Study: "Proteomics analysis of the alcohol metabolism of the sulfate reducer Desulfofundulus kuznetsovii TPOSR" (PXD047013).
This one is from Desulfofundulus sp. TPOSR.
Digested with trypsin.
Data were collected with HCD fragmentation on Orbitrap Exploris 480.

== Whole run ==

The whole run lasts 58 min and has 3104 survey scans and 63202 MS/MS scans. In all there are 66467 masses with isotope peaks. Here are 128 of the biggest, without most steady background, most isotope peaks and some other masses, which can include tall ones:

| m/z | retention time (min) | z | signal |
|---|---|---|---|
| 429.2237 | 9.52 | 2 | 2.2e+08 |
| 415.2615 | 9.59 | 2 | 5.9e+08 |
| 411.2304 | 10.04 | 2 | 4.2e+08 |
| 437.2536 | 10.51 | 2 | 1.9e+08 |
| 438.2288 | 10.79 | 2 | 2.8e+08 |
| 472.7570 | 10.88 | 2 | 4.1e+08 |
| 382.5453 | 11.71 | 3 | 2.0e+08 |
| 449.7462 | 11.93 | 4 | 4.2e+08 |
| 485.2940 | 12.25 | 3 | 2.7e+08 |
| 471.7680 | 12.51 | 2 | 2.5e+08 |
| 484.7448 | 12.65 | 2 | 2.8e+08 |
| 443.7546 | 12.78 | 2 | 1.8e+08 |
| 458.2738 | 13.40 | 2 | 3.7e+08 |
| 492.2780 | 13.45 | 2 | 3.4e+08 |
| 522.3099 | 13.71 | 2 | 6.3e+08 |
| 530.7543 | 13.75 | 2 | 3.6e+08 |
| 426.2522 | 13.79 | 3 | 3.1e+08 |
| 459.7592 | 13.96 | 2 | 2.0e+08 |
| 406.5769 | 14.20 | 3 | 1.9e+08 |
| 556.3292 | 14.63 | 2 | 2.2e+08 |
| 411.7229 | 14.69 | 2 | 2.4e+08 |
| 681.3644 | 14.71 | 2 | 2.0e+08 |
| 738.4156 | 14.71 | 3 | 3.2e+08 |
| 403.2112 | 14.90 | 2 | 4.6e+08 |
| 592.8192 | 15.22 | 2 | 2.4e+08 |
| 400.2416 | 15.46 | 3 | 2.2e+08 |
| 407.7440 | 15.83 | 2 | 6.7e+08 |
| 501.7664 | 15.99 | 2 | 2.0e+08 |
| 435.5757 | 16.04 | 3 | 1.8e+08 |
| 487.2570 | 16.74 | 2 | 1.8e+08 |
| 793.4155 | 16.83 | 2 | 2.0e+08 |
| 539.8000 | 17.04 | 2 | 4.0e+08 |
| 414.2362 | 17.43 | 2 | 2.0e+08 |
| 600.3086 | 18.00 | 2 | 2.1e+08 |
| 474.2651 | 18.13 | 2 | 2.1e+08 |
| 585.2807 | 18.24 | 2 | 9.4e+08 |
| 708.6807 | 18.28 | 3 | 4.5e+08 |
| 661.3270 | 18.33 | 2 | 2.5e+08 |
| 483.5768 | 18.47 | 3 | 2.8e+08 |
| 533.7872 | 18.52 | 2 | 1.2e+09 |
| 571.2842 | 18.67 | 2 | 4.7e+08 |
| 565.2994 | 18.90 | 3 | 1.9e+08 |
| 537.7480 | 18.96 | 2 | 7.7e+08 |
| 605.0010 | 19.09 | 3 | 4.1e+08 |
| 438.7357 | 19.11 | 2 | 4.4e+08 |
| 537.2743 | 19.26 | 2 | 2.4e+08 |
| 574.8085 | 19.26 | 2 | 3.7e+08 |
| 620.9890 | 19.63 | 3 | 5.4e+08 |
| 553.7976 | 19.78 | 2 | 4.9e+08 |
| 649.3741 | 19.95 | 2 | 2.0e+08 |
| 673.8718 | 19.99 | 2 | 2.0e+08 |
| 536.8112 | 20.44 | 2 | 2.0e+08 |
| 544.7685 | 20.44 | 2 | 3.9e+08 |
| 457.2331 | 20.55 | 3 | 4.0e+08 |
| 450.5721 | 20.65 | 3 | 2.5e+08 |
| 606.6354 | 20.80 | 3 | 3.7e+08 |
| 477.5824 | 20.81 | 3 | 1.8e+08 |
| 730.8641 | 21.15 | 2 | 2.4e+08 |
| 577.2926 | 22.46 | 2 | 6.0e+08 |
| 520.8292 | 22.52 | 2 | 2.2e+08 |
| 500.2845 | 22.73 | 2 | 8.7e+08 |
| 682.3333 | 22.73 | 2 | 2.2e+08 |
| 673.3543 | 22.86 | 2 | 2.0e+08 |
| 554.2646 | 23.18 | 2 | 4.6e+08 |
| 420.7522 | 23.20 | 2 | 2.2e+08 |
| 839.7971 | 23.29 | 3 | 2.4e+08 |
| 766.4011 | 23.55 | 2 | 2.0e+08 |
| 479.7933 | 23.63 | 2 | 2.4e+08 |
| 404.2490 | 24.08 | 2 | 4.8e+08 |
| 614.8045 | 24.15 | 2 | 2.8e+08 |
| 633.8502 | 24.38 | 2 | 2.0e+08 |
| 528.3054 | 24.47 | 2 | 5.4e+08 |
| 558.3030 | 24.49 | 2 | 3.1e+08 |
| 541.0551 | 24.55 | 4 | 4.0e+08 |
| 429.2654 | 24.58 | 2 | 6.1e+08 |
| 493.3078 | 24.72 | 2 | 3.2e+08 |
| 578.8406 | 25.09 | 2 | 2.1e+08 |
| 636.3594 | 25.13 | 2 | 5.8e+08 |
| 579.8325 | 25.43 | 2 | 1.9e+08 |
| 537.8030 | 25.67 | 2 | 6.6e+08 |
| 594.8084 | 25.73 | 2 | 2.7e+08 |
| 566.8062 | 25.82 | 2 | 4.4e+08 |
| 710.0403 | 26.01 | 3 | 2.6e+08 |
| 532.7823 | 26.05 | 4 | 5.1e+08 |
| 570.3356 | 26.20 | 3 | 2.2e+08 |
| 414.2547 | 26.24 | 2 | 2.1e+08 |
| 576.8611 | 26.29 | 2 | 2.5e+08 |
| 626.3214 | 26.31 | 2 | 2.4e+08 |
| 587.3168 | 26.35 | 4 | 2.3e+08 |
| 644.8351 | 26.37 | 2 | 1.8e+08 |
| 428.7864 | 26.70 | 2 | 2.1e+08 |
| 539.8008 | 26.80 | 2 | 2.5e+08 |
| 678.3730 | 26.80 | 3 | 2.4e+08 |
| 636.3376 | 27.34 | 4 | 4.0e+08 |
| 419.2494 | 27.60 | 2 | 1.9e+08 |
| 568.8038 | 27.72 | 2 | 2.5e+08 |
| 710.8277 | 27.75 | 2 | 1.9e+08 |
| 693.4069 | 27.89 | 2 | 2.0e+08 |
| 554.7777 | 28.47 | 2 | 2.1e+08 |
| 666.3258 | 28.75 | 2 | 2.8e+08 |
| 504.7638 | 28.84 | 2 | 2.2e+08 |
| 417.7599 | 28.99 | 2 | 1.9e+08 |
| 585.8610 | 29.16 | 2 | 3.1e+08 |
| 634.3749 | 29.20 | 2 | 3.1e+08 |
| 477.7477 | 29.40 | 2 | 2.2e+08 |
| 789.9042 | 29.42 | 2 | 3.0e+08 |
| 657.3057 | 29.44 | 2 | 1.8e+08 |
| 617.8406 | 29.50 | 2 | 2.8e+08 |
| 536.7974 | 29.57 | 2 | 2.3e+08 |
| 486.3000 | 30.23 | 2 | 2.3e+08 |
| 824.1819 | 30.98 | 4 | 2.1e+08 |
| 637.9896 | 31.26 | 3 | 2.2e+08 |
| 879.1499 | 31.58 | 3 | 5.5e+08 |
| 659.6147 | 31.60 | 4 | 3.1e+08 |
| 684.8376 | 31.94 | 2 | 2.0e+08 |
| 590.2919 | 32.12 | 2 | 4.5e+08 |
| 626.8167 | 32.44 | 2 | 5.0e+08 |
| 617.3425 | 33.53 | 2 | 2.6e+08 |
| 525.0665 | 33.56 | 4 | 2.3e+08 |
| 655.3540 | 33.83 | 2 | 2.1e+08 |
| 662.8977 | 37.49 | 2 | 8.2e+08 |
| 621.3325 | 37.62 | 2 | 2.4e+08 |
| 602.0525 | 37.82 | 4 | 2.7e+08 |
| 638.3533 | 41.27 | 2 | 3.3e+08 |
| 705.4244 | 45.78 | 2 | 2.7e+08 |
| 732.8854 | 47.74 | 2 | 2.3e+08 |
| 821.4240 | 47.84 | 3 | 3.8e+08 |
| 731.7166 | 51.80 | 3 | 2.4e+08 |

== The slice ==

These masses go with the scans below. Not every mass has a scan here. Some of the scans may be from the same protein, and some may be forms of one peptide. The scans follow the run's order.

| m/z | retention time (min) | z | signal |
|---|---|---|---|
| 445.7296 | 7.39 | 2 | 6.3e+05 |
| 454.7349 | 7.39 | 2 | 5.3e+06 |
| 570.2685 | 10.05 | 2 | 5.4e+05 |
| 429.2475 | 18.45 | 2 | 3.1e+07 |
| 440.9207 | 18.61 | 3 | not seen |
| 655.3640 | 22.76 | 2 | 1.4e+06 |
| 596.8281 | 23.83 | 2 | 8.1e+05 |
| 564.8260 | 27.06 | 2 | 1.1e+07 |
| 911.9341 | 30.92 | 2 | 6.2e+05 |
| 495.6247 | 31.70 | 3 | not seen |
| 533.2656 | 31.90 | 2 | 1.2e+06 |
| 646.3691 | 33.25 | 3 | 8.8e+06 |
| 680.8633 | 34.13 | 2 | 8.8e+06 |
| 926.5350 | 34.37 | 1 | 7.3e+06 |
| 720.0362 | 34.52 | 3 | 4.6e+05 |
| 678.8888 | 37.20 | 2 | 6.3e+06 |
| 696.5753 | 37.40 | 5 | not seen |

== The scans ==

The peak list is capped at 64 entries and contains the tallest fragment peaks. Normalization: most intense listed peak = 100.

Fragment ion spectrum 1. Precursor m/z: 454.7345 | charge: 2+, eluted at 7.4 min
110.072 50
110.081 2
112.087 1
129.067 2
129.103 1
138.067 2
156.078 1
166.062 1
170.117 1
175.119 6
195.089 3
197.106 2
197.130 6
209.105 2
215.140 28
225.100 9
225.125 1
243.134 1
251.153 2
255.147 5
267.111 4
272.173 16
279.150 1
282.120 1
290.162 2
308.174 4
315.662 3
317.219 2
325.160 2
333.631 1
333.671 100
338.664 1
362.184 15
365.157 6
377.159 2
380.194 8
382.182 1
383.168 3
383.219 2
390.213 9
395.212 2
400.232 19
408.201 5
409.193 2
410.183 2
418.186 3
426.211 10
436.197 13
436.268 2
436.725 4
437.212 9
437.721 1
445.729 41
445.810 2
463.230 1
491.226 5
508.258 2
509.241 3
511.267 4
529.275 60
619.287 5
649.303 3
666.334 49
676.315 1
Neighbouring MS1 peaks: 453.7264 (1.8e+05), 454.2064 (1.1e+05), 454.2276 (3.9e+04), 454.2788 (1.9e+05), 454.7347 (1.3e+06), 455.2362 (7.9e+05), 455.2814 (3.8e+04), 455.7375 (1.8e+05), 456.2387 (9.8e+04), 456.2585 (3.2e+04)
Ions assigned: y5^2 at 333.671, y4 at 529.275, H immonium at 110.072, y5 at 666.334, precursor-H2O^2 at 445.729, a2 at 215.140, y3 at 400.232, y2 at 272.173, b3-H2O at 362.184, y6^2 at 390.213, b3 at 380.194, y1 at 175.119, b5-H2O at 619.287, y2-NH3 at 255.147, b4-H2O at 491.226, y4-H2O at 511.267, int(HE) at 267.111, b4 at 509.241, y5-NH3 at 649.303, int(IH) at 251.153, y5-NH3^2 at 325.160, R-NH3 immonium at 112.087, b2-H2O at 225.125, b2 at 243.134
Peptide candidates:
1. EIHEQPR, probability 99%
Source protein: Glutamine--fructose-6-phosphate aminotransferase [isomerizing] (glmS, A0A1M6E4Q7, Desulfofundulus thermosubterraneus)

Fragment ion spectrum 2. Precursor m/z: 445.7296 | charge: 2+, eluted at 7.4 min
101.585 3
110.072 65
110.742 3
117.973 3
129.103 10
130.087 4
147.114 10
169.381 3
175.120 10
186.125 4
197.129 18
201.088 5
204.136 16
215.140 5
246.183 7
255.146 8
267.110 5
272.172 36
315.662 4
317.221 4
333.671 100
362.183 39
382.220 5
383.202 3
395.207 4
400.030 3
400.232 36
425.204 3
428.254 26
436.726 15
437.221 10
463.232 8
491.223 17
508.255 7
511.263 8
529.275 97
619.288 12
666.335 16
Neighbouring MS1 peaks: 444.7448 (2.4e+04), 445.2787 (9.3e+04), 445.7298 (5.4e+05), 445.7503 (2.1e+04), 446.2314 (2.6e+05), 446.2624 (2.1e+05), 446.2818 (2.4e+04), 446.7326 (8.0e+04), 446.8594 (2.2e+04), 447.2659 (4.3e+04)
Against scan 1, this peptide measures about 18.01 Da lighter. The peaks in common include that scan's y1, y2, y3, y4, y5 and y5^2. Shifted by that mass: that scan's b3 to 362.183, b4 to 491.223.
Ions assigned: y5^2 at 333.671, y4 at 529.275, H immonium at 110.072, b3 at 362.183, y2 at 272.172, y3 at 400.232, a2 at 197.129, b4 at 491.223, y5 at 666.335, precursor-H2O^2 at 436.726, b5 at 619.288, y1 at 175.120, precursor-NH3^2 at 437.221, y2-NH3 at 255.146, y4-H2O at 511.263, a4 at 463.232, int(IHEQ) at 508.255, y3-H2O at 382.220, int(HE) at 267.110, y3-NH3 at 383.202
Peptide candidates:
1. [-18.0106]-EIHEQPR, probability 75%
2. another sequence or form, probability 25%
Source protein: Glutamine--fructose-6-phosphate aminotransferase [isomerizing] (glmS, A0A1M6E4Q7, Desulfofundulus thermosubterraneus), if the peptide is right

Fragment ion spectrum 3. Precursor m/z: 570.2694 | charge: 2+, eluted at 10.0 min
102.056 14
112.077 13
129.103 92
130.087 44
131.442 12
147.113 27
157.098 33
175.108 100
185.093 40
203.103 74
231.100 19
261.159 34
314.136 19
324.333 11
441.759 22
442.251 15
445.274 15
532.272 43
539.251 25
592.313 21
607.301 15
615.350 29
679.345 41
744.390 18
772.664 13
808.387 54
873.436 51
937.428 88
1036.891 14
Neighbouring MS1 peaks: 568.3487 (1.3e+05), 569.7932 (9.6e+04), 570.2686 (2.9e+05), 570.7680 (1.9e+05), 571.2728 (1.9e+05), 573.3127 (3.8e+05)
Ions assigned: a2 at 175.108, y1-H2O at 129.103, y8 at 937.428, b2 at 203.103, y7 at 808.387, y8-CH4SO at 873.436, y1-NH3 at 130.087, y6 at 679.345, b2-H2O at 185.093, y2 at 261.159, y6-CH4SO at 615.350, y1 at 147.113, y5 at 592.313, int(TE) at 231.100, b3-H2O at 314.136, y7-CH4SO at 744.390, y4 at 445.274, E immonium at 102.056
Peptide candidates:
1. TTEESM[+15.9949]ALNK, probability 99%
Source protein: Metallo-beta-lactamase family protein (SAMN02745219_00658, A0A1M6CFG6, Desulfofundulus thermosubterraneus)

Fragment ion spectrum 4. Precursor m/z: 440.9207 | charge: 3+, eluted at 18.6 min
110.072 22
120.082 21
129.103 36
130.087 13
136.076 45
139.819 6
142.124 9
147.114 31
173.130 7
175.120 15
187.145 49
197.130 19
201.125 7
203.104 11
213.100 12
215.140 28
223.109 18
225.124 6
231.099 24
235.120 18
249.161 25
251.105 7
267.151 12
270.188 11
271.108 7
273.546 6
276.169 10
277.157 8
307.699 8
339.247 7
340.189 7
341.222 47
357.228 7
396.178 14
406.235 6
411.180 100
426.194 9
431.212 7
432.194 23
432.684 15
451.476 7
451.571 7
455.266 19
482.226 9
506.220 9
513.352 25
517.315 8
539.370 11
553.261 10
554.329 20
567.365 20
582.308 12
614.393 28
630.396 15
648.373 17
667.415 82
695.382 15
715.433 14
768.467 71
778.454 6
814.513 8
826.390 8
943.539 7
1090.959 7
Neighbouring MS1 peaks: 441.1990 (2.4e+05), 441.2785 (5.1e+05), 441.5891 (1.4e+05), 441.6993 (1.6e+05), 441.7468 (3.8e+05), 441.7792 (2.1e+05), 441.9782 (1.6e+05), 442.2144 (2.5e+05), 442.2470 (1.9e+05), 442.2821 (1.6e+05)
Ions assigned: Y immonium at 136.076, y1-H2O at 129.103, y1 at 147.114, y5 at 614.393, a2 at 249.161, y6 at 715.433, y1-NH3 at 130.087, b2 at 277.157, y5^2 at 307.699, y7 at 814.513, y8 at 943.539
Peptide candidates:
1. LYTEVTPEIKK, probability 99%
Source protein: Methyltransferase, FkbM family (SAMN02745219_02703, A0A1M6JTN9, Desulfofundulus thermosubterraneus)
Another precursor seems to contribute: ITLVNPPK/2 at m/z 441.28, with b2 at 215.140, y3 at 341.222, y4 at 455.266, y5 at 554.329, y6 at 667.415, y7 at 768.467

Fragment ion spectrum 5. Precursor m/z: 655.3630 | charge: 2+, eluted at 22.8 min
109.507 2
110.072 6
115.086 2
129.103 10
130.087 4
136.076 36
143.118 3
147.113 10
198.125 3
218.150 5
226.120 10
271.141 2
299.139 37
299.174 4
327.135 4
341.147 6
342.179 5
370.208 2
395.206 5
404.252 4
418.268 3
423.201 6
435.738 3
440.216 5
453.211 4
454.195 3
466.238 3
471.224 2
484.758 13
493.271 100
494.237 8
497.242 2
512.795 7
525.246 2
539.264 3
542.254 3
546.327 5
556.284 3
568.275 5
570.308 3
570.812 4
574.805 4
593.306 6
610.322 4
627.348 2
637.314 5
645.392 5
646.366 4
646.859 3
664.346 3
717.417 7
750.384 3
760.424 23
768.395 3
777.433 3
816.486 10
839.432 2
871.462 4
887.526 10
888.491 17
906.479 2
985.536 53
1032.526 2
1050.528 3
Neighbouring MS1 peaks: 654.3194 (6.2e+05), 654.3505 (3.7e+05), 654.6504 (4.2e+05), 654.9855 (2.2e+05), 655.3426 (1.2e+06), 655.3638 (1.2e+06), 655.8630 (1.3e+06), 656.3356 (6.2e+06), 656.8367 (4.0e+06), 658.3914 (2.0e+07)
Ions assigned: y1 at 147.113, y9 at 887.526, y1-H2O at 129.103, y8 at 816.486, b5 at 494.237, y7 at 717.417, y10^2 at 512.795, b6 at 593.306, H immonium at 110.072, b4 at 423.201, a4 at 395.206, y1-NH3 at 130.087, y4 at 404.252, a2 at 143.118, b7 at 664.346, b11 at 1050.528, y11^2 at 570.308, b8 at 777.433, b11-H2O at 1032.526, b9 at 906.479
Peptide candidates:
1. GLDHAVALEGSLK, probability 99%
Source protein: Glutamine--fructose-6-phosphate aminotransferase [isomerizing] (glmS, A0A1M6E4Q7, Desulfofundulus thermosubterraneus)
Another precursor seems to contribute: YYPQDVQSIAK/2 at m/z 656.34, with y2 at 218.150, b2 at 327.135, y4 at 418.268, y5 at 546.327, y6 at 645.392, y7 at 760.424, y9 at 985.536

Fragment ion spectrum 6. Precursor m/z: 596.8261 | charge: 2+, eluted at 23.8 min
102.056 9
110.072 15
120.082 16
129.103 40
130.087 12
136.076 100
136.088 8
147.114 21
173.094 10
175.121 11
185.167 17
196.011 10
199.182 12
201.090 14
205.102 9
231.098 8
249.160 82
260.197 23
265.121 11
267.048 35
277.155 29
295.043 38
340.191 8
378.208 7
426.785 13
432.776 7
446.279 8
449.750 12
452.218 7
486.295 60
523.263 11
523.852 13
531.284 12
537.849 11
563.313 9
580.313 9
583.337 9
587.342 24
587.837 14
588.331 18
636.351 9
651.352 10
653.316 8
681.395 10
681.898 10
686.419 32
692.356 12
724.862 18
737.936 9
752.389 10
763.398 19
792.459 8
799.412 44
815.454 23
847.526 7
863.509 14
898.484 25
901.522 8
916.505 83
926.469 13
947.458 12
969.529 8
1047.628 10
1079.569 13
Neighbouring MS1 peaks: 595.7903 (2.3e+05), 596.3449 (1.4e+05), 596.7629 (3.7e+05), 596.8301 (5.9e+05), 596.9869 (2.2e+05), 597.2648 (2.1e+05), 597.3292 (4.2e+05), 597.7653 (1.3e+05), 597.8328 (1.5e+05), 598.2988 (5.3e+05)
Compared with scan 4, this peptide measures about 128.10 Da lighter. Recurring here: scan 4's b2 and y1. Moved by the same mass: that scan's y5 to 486.295 (y4 here), y6 to 587.342 (y5 here), y7 to 686.419 (y6 here), y8 to 815.454 (y7 here).
Ions assigned: Y immonium at 136.076, y8 at 916.505, a2 at 249.160, y4 at 486.295, y1-H2O at 129.103, y6 at 686.419, b2 at 277.155, y8-H2O at 898.484, y5 at 587.342, y7 at 815.454, y2 at 260.197, y1 at 147.114, y9 at 1079.569, y8-H2O^2 at 449.750, y9-H2O^2 at 531.284, y1-NH3 at 130.087, int(YT) at 265.121, E immonium at 102.056, int(TE) at 231.098, int(PEI) at 340.191, b3 at 378.208
Peptide candidates:
1. LYTEVTPEIK, probability 90%
Source protein: Methyltransferase, FkbM family (SAMN02745219_02703, A0A1M6JTN9, Desulfofundulus thermosubterraneus)

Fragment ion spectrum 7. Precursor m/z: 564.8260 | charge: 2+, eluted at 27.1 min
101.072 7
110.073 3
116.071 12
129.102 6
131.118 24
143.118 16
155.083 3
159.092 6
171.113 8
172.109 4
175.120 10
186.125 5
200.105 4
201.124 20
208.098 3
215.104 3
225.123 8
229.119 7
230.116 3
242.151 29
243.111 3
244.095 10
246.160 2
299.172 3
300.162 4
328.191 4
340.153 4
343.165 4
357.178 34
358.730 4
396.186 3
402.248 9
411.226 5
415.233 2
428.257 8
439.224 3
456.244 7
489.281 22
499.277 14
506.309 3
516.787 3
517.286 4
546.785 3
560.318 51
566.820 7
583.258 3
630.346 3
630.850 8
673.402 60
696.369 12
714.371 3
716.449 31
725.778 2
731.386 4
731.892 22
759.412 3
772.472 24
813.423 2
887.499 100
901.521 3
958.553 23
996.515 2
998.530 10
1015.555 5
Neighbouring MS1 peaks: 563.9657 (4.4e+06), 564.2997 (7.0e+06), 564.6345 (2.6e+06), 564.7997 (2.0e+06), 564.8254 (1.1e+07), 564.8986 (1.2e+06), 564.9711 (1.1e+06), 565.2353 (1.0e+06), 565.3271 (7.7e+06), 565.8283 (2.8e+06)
Ions assigned: y9 at 887.499, y7 at 673.402, y6 at 560.318, b3 at 357.178, b2 at 242.151, y8 at 772.472, y5 at 489.281, int(GL-CO) at 143.118, y10-H2O^2 at 499.277, y10-NH3 at 998.530, int(QD) at 244.095, y1 at 175.120, y4 at 402.248, b2-NH3 at 225.123, int(GL) at 171.113, b4 at 456.244, Q immonium at 101.072, y10 at 1015.555, int(QDV) at 343.165, b3-NH3 at 340.153, int(DVL) at 328.191, b4-NH3 at 439.224, int(DV) at 215.104
Peptide candidates:
1. LQDVLASGLGR, probability 99%
Source protein: Metallo-beta-lactamase family protein (SAMN02745219_00658, A0A1M6CFG6, Desulfofundulus thermosubterraneus)

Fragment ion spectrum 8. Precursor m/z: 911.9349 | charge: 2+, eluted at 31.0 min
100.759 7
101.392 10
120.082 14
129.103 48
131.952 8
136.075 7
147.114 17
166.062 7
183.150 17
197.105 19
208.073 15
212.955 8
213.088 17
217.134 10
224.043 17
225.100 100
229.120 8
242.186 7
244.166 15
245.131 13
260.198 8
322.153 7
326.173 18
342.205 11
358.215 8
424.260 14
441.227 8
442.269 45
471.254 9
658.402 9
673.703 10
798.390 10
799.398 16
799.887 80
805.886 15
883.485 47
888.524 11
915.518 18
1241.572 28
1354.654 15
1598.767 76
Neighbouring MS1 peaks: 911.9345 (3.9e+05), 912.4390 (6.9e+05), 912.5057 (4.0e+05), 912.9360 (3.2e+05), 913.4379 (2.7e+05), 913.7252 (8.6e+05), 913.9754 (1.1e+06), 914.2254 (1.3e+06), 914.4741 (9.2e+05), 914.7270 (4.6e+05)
Ions assigned: nothing assigned
Peptide candidates: no confident match

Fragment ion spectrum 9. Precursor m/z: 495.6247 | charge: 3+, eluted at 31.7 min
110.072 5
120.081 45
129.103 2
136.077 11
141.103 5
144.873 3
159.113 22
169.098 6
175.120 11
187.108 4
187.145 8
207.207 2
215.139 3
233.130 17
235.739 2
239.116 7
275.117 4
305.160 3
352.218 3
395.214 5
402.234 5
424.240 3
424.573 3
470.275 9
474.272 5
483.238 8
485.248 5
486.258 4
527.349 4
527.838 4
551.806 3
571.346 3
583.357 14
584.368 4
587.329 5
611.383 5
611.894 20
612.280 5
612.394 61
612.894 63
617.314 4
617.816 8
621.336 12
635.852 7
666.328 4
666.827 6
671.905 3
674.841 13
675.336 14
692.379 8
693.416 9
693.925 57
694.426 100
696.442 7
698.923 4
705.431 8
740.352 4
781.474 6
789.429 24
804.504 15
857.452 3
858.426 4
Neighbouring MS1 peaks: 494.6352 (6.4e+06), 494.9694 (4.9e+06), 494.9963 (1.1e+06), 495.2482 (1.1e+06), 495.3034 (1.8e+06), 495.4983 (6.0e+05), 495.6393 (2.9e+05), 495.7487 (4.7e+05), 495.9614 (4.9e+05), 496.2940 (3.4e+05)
Ions assigned: F immonium at 120.081, y7 at 789.429, b6 at 583.357, y6-NH3 at 675.336, y5 at 621.336, y1 at 175.120, b5 at 470.275, y6 at 692.379, b7 at 696.442, b2-NH3 at 169.098, y7^2 at 395.214, y4 at 474.272
Peptide candidates:
1. KGGNLIIPAFAVER, probability 99%
Source protein: Metallo-beta-lactamase family protein (SAMN02745219_00658, A0A1M6CFG6, Desulfofundulus thermosubterraneus)

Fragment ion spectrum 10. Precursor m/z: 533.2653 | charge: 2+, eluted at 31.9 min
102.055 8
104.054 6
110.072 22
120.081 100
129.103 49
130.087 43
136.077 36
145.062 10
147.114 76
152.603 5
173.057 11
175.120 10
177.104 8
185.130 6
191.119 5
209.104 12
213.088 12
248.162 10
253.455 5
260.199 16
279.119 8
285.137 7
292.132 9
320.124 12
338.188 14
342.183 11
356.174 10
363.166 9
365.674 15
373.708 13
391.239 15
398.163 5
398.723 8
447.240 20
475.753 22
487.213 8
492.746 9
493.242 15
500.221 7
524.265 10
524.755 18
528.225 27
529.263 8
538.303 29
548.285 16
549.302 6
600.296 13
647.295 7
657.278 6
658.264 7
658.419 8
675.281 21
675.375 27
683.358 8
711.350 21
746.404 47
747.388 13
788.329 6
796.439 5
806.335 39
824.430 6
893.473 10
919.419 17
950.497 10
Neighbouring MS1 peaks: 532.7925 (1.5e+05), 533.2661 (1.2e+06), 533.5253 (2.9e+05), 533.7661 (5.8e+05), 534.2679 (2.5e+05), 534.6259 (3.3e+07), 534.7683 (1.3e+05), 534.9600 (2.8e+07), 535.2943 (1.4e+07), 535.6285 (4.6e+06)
Ions assigned: F immonium at 120.081, y1 at 147.114, y1-H2O at 129.103, y6 at 746.404, y1-NH3 at 130.087, b7 at 806.335, y4 at 538.303, b5 at 528.225, y5 at 675.375, H immonium at 110.072, y8^2 at 475.753, y7^2 at 447.240, precursor-NH3^2 at 524.755, b8 at 919.419, y2 at 260.199, y3 at 391.239, y5^2 at 338.188, y6^2 at 373.708, int(AH) at 209.104, b3 at 320.124, b2 at 173.057, int(FAH) at 356.174, a2 at 145.062, y8 at 950.497, precursor-H2O^2 at 524.265, y7 at 893.473, a3 at 292.132, int(AHFM) at 487.213, int(FM) at 279.119, int(HFML) at 529.263, int(HF) at 285.137, b6-NH3 at 658.264, b6-H2O at 657.278, M immonium at 104.054, b7-H2O at 788.329
Peptide candidates:
1. N[+0.9840]GFAHFMLK, probability 99%
Source protein: Glutamine--fructose-6-phosphate aminotransferase [isomerizing] (glmS, A0A1M6E4Q7, Desulfofundulus thermosubterraneus)

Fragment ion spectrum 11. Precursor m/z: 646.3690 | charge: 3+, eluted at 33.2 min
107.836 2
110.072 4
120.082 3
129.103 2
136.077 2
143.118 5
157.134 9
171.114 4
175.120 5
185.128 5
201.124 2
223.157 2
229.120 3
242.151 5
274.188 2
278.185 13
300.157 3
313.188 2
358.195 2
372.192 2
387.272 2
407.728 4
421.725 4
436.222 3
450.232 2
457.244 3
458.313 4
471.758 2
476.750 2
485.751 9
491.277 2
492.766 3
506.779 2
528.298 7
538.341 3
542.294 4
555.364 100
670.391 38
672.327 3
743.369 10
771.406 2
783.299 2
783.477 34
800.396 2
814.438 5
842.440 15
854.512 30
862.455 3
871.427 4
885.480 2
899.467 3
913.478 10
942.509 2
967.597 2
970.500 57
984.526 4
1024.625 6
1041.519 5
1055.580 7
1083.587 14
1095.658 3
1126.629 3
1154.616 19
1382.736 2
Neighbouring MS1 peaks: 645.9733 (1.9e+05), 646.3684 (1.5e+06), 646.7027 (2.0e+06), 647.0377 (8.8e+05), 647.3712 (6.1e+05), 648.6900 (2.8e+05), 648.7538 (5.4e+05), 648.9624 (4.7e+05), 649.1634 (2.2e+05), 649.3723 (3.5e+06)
Ions assigned: y8 at 842.440, y9 at 913.478, b9 at 1024.625, y1 at 175.120, y5-NH3 at 542.294, y8^2 at 421.725, y9^2 at 457.244, b10 at 1095.658, y13 at 1382.736, y10^2 at 506.779, y7 at 771.406
Peptide candidates:
1. IKEALRAE[+14.0157]VAADPELAAR, probability 15%
2. IKE[+14.0157]ALRAEVAADPELAAR, probability 10%
3. IKEALR[+14.0157]AEVAADPELAAR, probability 10%
4. IK[+14.0157]EALRAEVAADPELAAR, probability 5%
5. another sequence or form, probability 60%
The doubt is over which residue is modified.
Source protein: DUF3486 family protein (SAMN02745219_02920, A0A1M6KM36, Desulfofundulus thermosubterraneus), if the peptide is right

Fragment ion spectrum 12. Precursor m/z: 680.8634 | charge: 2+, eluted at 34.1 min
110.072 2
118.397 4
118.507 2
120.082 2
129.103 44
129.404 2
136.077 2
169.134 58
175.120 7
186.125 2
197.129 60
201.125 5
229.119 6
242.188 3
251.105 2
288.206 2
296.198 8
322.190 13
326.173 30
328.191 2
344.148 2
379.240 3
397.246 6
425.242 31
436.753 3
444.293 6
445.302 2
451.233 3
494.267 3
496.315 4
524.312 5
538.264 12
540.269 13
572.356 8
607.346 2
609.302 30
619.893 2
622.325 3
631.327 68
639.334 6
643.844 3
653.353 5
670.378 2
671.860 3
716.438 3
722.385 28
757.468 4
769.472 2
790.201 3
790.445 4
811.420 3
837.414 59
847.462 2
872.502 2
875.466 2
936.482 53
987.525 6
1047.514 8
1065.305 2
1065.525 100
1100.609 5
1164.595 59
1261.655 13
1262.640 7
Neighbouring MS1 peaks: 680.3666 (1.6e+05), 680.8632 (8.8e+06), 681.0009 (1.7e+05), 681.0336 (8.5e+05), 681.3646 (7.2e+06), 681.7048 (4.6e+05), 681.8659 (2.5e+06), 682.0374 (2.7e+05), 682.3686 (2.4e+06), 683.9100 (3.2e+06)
Ions assigned: y9 at 1065.525, y11^2 at 631.327, b2 at 197.129, y7 at 837.414, y10 at 1164.595, a2 at 169.134, y8 at 936.482, b4 at 425.242, int(PVE) at 326.173, y5 at 609.302, y6 at 722.385, y2 at 322.190, y11 at 1261.655, int(PVEVD) at 540.269, y4 at 538.264, y9-H2O at 1047.514, b3 at 296.198, y1 at 175.120, a4 at 397.246, int(VE) at 229.119, b6 at 639.334, b5 at 524.312, int(VE-CO) at 201.125, int(PVEVDI) at 653.353, a5 at 496.315, y11-H2O^2 at 622.325, precursor-H2O^2 at 671.860, y3 at 451.233, int(VEV) at 328.191, F immonium at 120.082, int(EVD) at 344.148
Peptide candidates:
1. VPVEVDIASEFR, probability 99%
Source protein: Glutamine--fructose-6-phosphate aminotransferase [isomerizing] (glmS, A0A1M6E4Q7, Desulfofundulus thermosubterraneus)

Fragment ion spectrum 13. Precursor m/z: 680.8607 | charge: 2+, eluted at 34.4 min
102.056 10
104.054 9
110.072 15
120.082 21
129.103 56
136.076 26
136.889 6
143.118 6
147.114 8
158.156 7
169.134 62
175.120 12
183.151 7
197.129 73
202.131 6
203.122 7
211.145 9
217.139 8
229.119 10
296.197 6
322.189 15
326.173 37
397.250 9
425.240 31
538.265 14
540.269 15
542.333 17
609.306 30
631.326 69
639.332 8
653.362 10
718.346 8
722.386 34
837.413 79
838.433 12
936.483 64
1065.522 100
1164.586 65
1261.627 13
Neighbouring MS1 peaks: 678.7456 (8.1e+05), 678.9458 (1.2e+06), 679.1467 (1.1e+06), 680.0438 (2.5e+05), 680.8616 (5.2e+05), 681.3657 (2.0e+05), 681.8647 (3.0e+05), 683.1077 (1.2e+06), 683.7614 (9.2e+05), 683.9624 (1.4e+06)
The same precursor as scan 12 and at about the same time. Recurring here: that scan's y4, y5, y6, y7, y8, y9, y10 and y11^2.
Ions assigned: y9 at 1065.522, y7 at 837.413, b2 at 197.129, y11^2 at 631.326, y10 at 1164.586, y8 at 936.483, a2 at 169.134, int(PVE) at 326.173, y6 at 722.386, b4 at 425.240, y5 at 609.306, F immonium at 120.082, y2 at 322.189, int(PVEVD) at 540.269, y4 at 538.265, y1 at 175.120, E immonium at 102.056, int(VE) at 229.119, b6 at 639.332, b3 at 296.197
Peptide candidates:
1. VPVEVDIASEFR, probability 99%
Source protein: Glutamine--fructose-6-phosphate aminotransferase [isomerizing] (glmS, A0A1M6E4Q7, Desulfofundulus thermosubterraneus)

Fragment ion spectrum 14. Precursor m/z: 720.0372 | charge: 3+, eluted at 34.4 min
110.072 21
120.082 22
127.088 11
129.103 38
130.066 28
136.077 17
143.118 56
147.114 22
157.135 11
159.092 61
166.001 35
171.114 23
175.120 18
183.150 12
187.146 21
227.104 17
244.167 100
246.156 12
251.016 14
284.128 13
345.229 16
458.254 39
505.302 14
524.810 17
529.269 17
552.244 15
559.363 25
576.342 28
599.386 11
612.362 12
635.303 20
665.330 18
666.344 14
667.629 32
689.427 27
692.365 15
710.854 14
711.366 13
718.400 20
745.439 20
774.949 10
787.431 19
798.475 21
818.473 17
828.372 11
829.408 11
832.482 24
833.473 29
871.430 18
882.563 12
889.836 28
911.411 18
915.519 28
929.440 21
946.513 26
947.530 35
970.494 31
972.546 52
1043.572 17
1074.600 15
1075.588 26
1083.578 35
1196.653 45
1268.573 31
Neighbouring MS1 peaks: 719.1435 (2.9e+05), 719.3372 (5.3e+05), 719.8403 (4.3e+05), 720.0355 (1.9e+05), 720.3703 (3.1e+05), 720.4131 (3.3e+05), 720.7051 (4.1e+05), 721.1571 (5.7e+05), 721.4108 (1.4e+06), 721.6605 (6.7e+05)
Ions assigned: y3-H2O^2 at 159.092, y10 at 972.546, y9^2 at 458.254, y1-H2O at 129.103, y18-H2O^2 at 970.494, y6 at 576.342, y9 at 915.519, y7 at 689.427, y1 at 147.114, b8 at 929.440, H immonium at 110.072, b6 at 665.330, y8 at 818.473, y11 at 1043.572, Y immonium at 136.077, b5 at 552.244, y5 at 505.302, int(GPE) at 284.128
Peptide candidates:
1. EADHVLYTWAGPEIAVASTK, probability 99%
Source protein: Glutamine--fructose-6-phosphate aminotransferase [isomerizing] (glmS, A0A1M6E4Q7, Desulfofundulus thermosubterraneus)

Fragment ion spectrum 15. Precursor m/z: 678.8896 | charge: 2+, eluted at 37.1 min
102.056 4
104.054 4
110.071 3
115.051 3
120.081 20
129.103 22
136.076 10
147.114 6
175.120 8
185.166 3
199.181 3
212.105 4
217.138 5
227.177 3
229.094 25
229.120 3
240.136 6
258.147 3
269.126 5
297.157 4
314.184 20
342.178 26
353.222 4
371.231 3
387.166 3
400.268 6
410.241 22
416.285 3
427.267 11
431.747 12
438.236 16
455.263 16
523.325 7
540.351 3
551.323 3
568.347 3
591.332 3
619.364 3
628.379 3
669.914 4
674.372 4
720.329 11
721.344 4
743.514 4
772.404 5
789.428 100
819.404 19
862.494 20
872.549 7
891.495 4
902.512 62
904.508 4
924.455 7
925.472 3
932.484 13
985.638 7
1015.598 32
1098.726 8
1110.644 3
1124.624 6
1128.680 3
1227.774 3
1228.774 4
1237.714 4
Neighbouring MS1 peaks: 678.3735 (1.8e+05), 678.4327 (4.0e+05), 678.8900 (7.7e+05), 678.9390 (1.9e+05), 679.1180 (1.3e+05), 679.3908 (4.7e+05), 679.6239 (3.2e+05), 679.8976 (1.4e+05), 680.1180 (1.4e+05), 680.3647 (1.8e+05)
Compared with scan 9, this peptide measures about 128.09 Da lighter. Shared peaks include that scan's y1 and y7. Moved by the same mass: that scan's b5 to 342.178 (b4 here), b6 to 455.263 (b5 here), b7 to 568.347 (b6 here).
Ions assigned: y7 at 789.428, y8 at 902.512, y9 at 1015.598, b4 at 342.178, b3 at 229.094, a4 at 314.184, F immonium at 120.081, b5 at 455.263, b5-NH3 at 438.236, a5 at 427.267, y1 at 175.120, y7-NH3 at 772.404, E immonium at 102.056, int(VE) at 229.120, b6-NH3 at 551.323, b6 at 568.347, y10 at 1128.680, a6 at 540.351, b2 at 115.051, int(LI-CO) at 199.181, int(LI) at 227.177
Peptide candidates:
1. GGNLIIPAFAVER, probability 99%
Source protein: Metallo-beta-lactamase family protein (SAMN02745219_00658, A0A1M6CFG6, Desulfofundulus thermosubterraneus)

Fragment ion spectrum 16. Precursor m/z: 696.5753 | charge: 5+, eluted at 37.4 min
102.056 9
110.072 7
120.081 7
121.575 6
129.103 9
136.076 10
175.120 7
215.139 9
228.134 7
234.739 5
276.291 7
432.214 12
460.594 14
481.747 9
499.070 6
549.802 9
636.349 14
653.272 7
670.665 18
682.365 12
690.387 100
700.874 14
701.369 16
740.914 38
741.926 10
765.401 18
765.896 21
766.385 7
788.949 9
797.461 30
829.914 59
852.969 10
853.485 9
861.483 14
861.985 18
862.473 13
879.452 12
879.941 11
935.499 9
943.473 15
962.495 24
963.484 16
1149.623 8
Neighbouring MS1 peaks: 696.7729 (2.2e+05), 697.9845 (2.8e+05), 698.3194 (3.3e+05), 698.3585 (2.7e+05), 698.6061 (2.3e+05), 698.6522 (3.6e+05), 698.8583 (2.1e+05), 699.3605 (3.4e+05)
Ions assigned: y12^2 at 690.387, b14^2 at 829.914, y13^2 at 740.914, y14^2 at 797.461, b8 at 962.495, b13^2 at 765.401, y15^2+i at 861.985, b16^2 at 943.473, b12^2 at 700.874, b11^2 at 636.349, y15^2 at 861.483, y12^3 at 460.594, b15^2 at 879.452, b7^2 at 432.214, y15-NH3^2 at 852.969, Y immonium at 136.076, E immonium at 102.056, int(LT) at 215.139, b8^2 at 481.747, y14-NH3^2 at 788.949, y9^2 at 549.802, int(VQ) at 228.134, y1 at 175.120, H immonium at 110.072
Peptide candidates:
1. RYGYSVHVPVLEEEVQLTPALPVGE[+14.0157]EELRR, probability 10%
2. RYGYSVHVPVLEEEVQLTPALPVGEE[+14.0157]ELRR, probability 10%
3. RYGYSVHVPVLEEEVQLTPALPVGEEE[+14.0157]LRR, probability 10%
4. RYGYSVHVPVLEEEVQLTPALPVGEEELR[+14.0157]R, probability 10%
5. another sequence or form, probability 60%
The doubt is over which residue is modified.
Source protein: Metallo-beta-lactamase family protein (SAMN02745219_00658, A0A1M6CFG6, Desulfofundulus thermosubterraneus), if the peptide is right

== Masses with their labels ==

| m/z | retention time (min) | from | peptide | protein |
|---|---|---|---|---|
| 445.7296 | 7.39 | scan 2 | [-18.0106]-EIHEQPR (uncertain) | glmS, if the peptide is right |
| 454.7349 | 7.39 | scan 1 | EIHEQPR | glmS |
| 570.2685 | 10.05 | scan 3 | TTEESM[+15.9949]ALNK | Metallo-beta-lactamase family protein (A0A1M6CFG6) |
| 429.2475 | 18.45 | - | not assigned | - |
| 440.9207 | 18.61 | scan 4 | LYTEVTPEIKK | Methyltransferase, FkbM family (A0A1M6JTN9) |
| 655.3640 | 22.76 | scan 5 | GLDHAVALEGSLK | glmS |
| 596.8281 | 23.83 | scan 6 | LYTEVTPEIK | Methyltransferase, FkbM family (A0A1M6JTN9) |
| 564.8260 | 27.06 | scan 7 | LQDVLASGLGR | Metallo-beta-lactamase family protein (A0A1M6CFG6) |
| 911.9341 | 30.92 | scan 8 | not assigned | - |
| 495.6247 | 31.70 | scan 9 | KGGNLIIPAFAVER | Metallo-beta-lactamase family protein (A0A1M6CFG6) |
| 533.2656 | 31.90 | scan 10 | N[+0.9840]GFAHFMLK | glmS |
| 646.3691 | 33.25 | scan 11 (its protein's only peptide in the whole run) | IKEALRAE[+14.0157]VAADPELAAR (only a guess) | DUF3486 family protein (A0A1M6KM36), if the peptide is right (rests on one peptide) |
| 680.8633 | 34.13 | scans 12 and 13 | VPVEVDIASEFR | glmS |
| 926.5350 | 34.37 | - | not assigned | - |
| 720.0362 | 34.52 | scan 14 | EADHVLYTWAGPEIAVASTK | glmS |
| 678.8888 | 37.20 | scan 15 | GGNLIIPAFAVER | Metallo-beta-lactamase family protein (A0A1M6CFG6) |
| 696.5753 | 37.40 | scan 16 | RYGYSVHVPVLEEEVQLTPALPVGE[+14.0157]EELRR (only a guess) | Metallo-beta-lactamase family protein (A0A1M6CFG6), if the peptide is right |

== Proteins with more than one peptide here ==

- Scans 1, 5, 10, 12, 13 and 14: 5 peptides of Glutamine--fructose-6-phosphate aminotransferase [isomerizing] (glmS, A0A1M6E4Q7, Desulfofundulus thermosubterraneus). These scans cover residues 246-261, 321-332, 384-403 and 474-486 of its 609 residues. Scan 2 may belong here too.
- Scans 3, 7, 9 and 15: 4 peptides of Metallo-beta-lactamase family protein (SAMN02745219_00658, A0A1M6CFG6, Desulfofundulus thermosubterraneus). These scans cover residues 239-252, 320-329 and 485-495 of its 520 residues. Scan 16 may belong here too.
- Scans 4 and 6: 2 peptides of Methyltransferase, FkbM family (SAMN02745219_02703, A0A1M6JTN9, Desulfofundulus thermosubterraneus). These scans cover residues 292-302 of its 343 residues.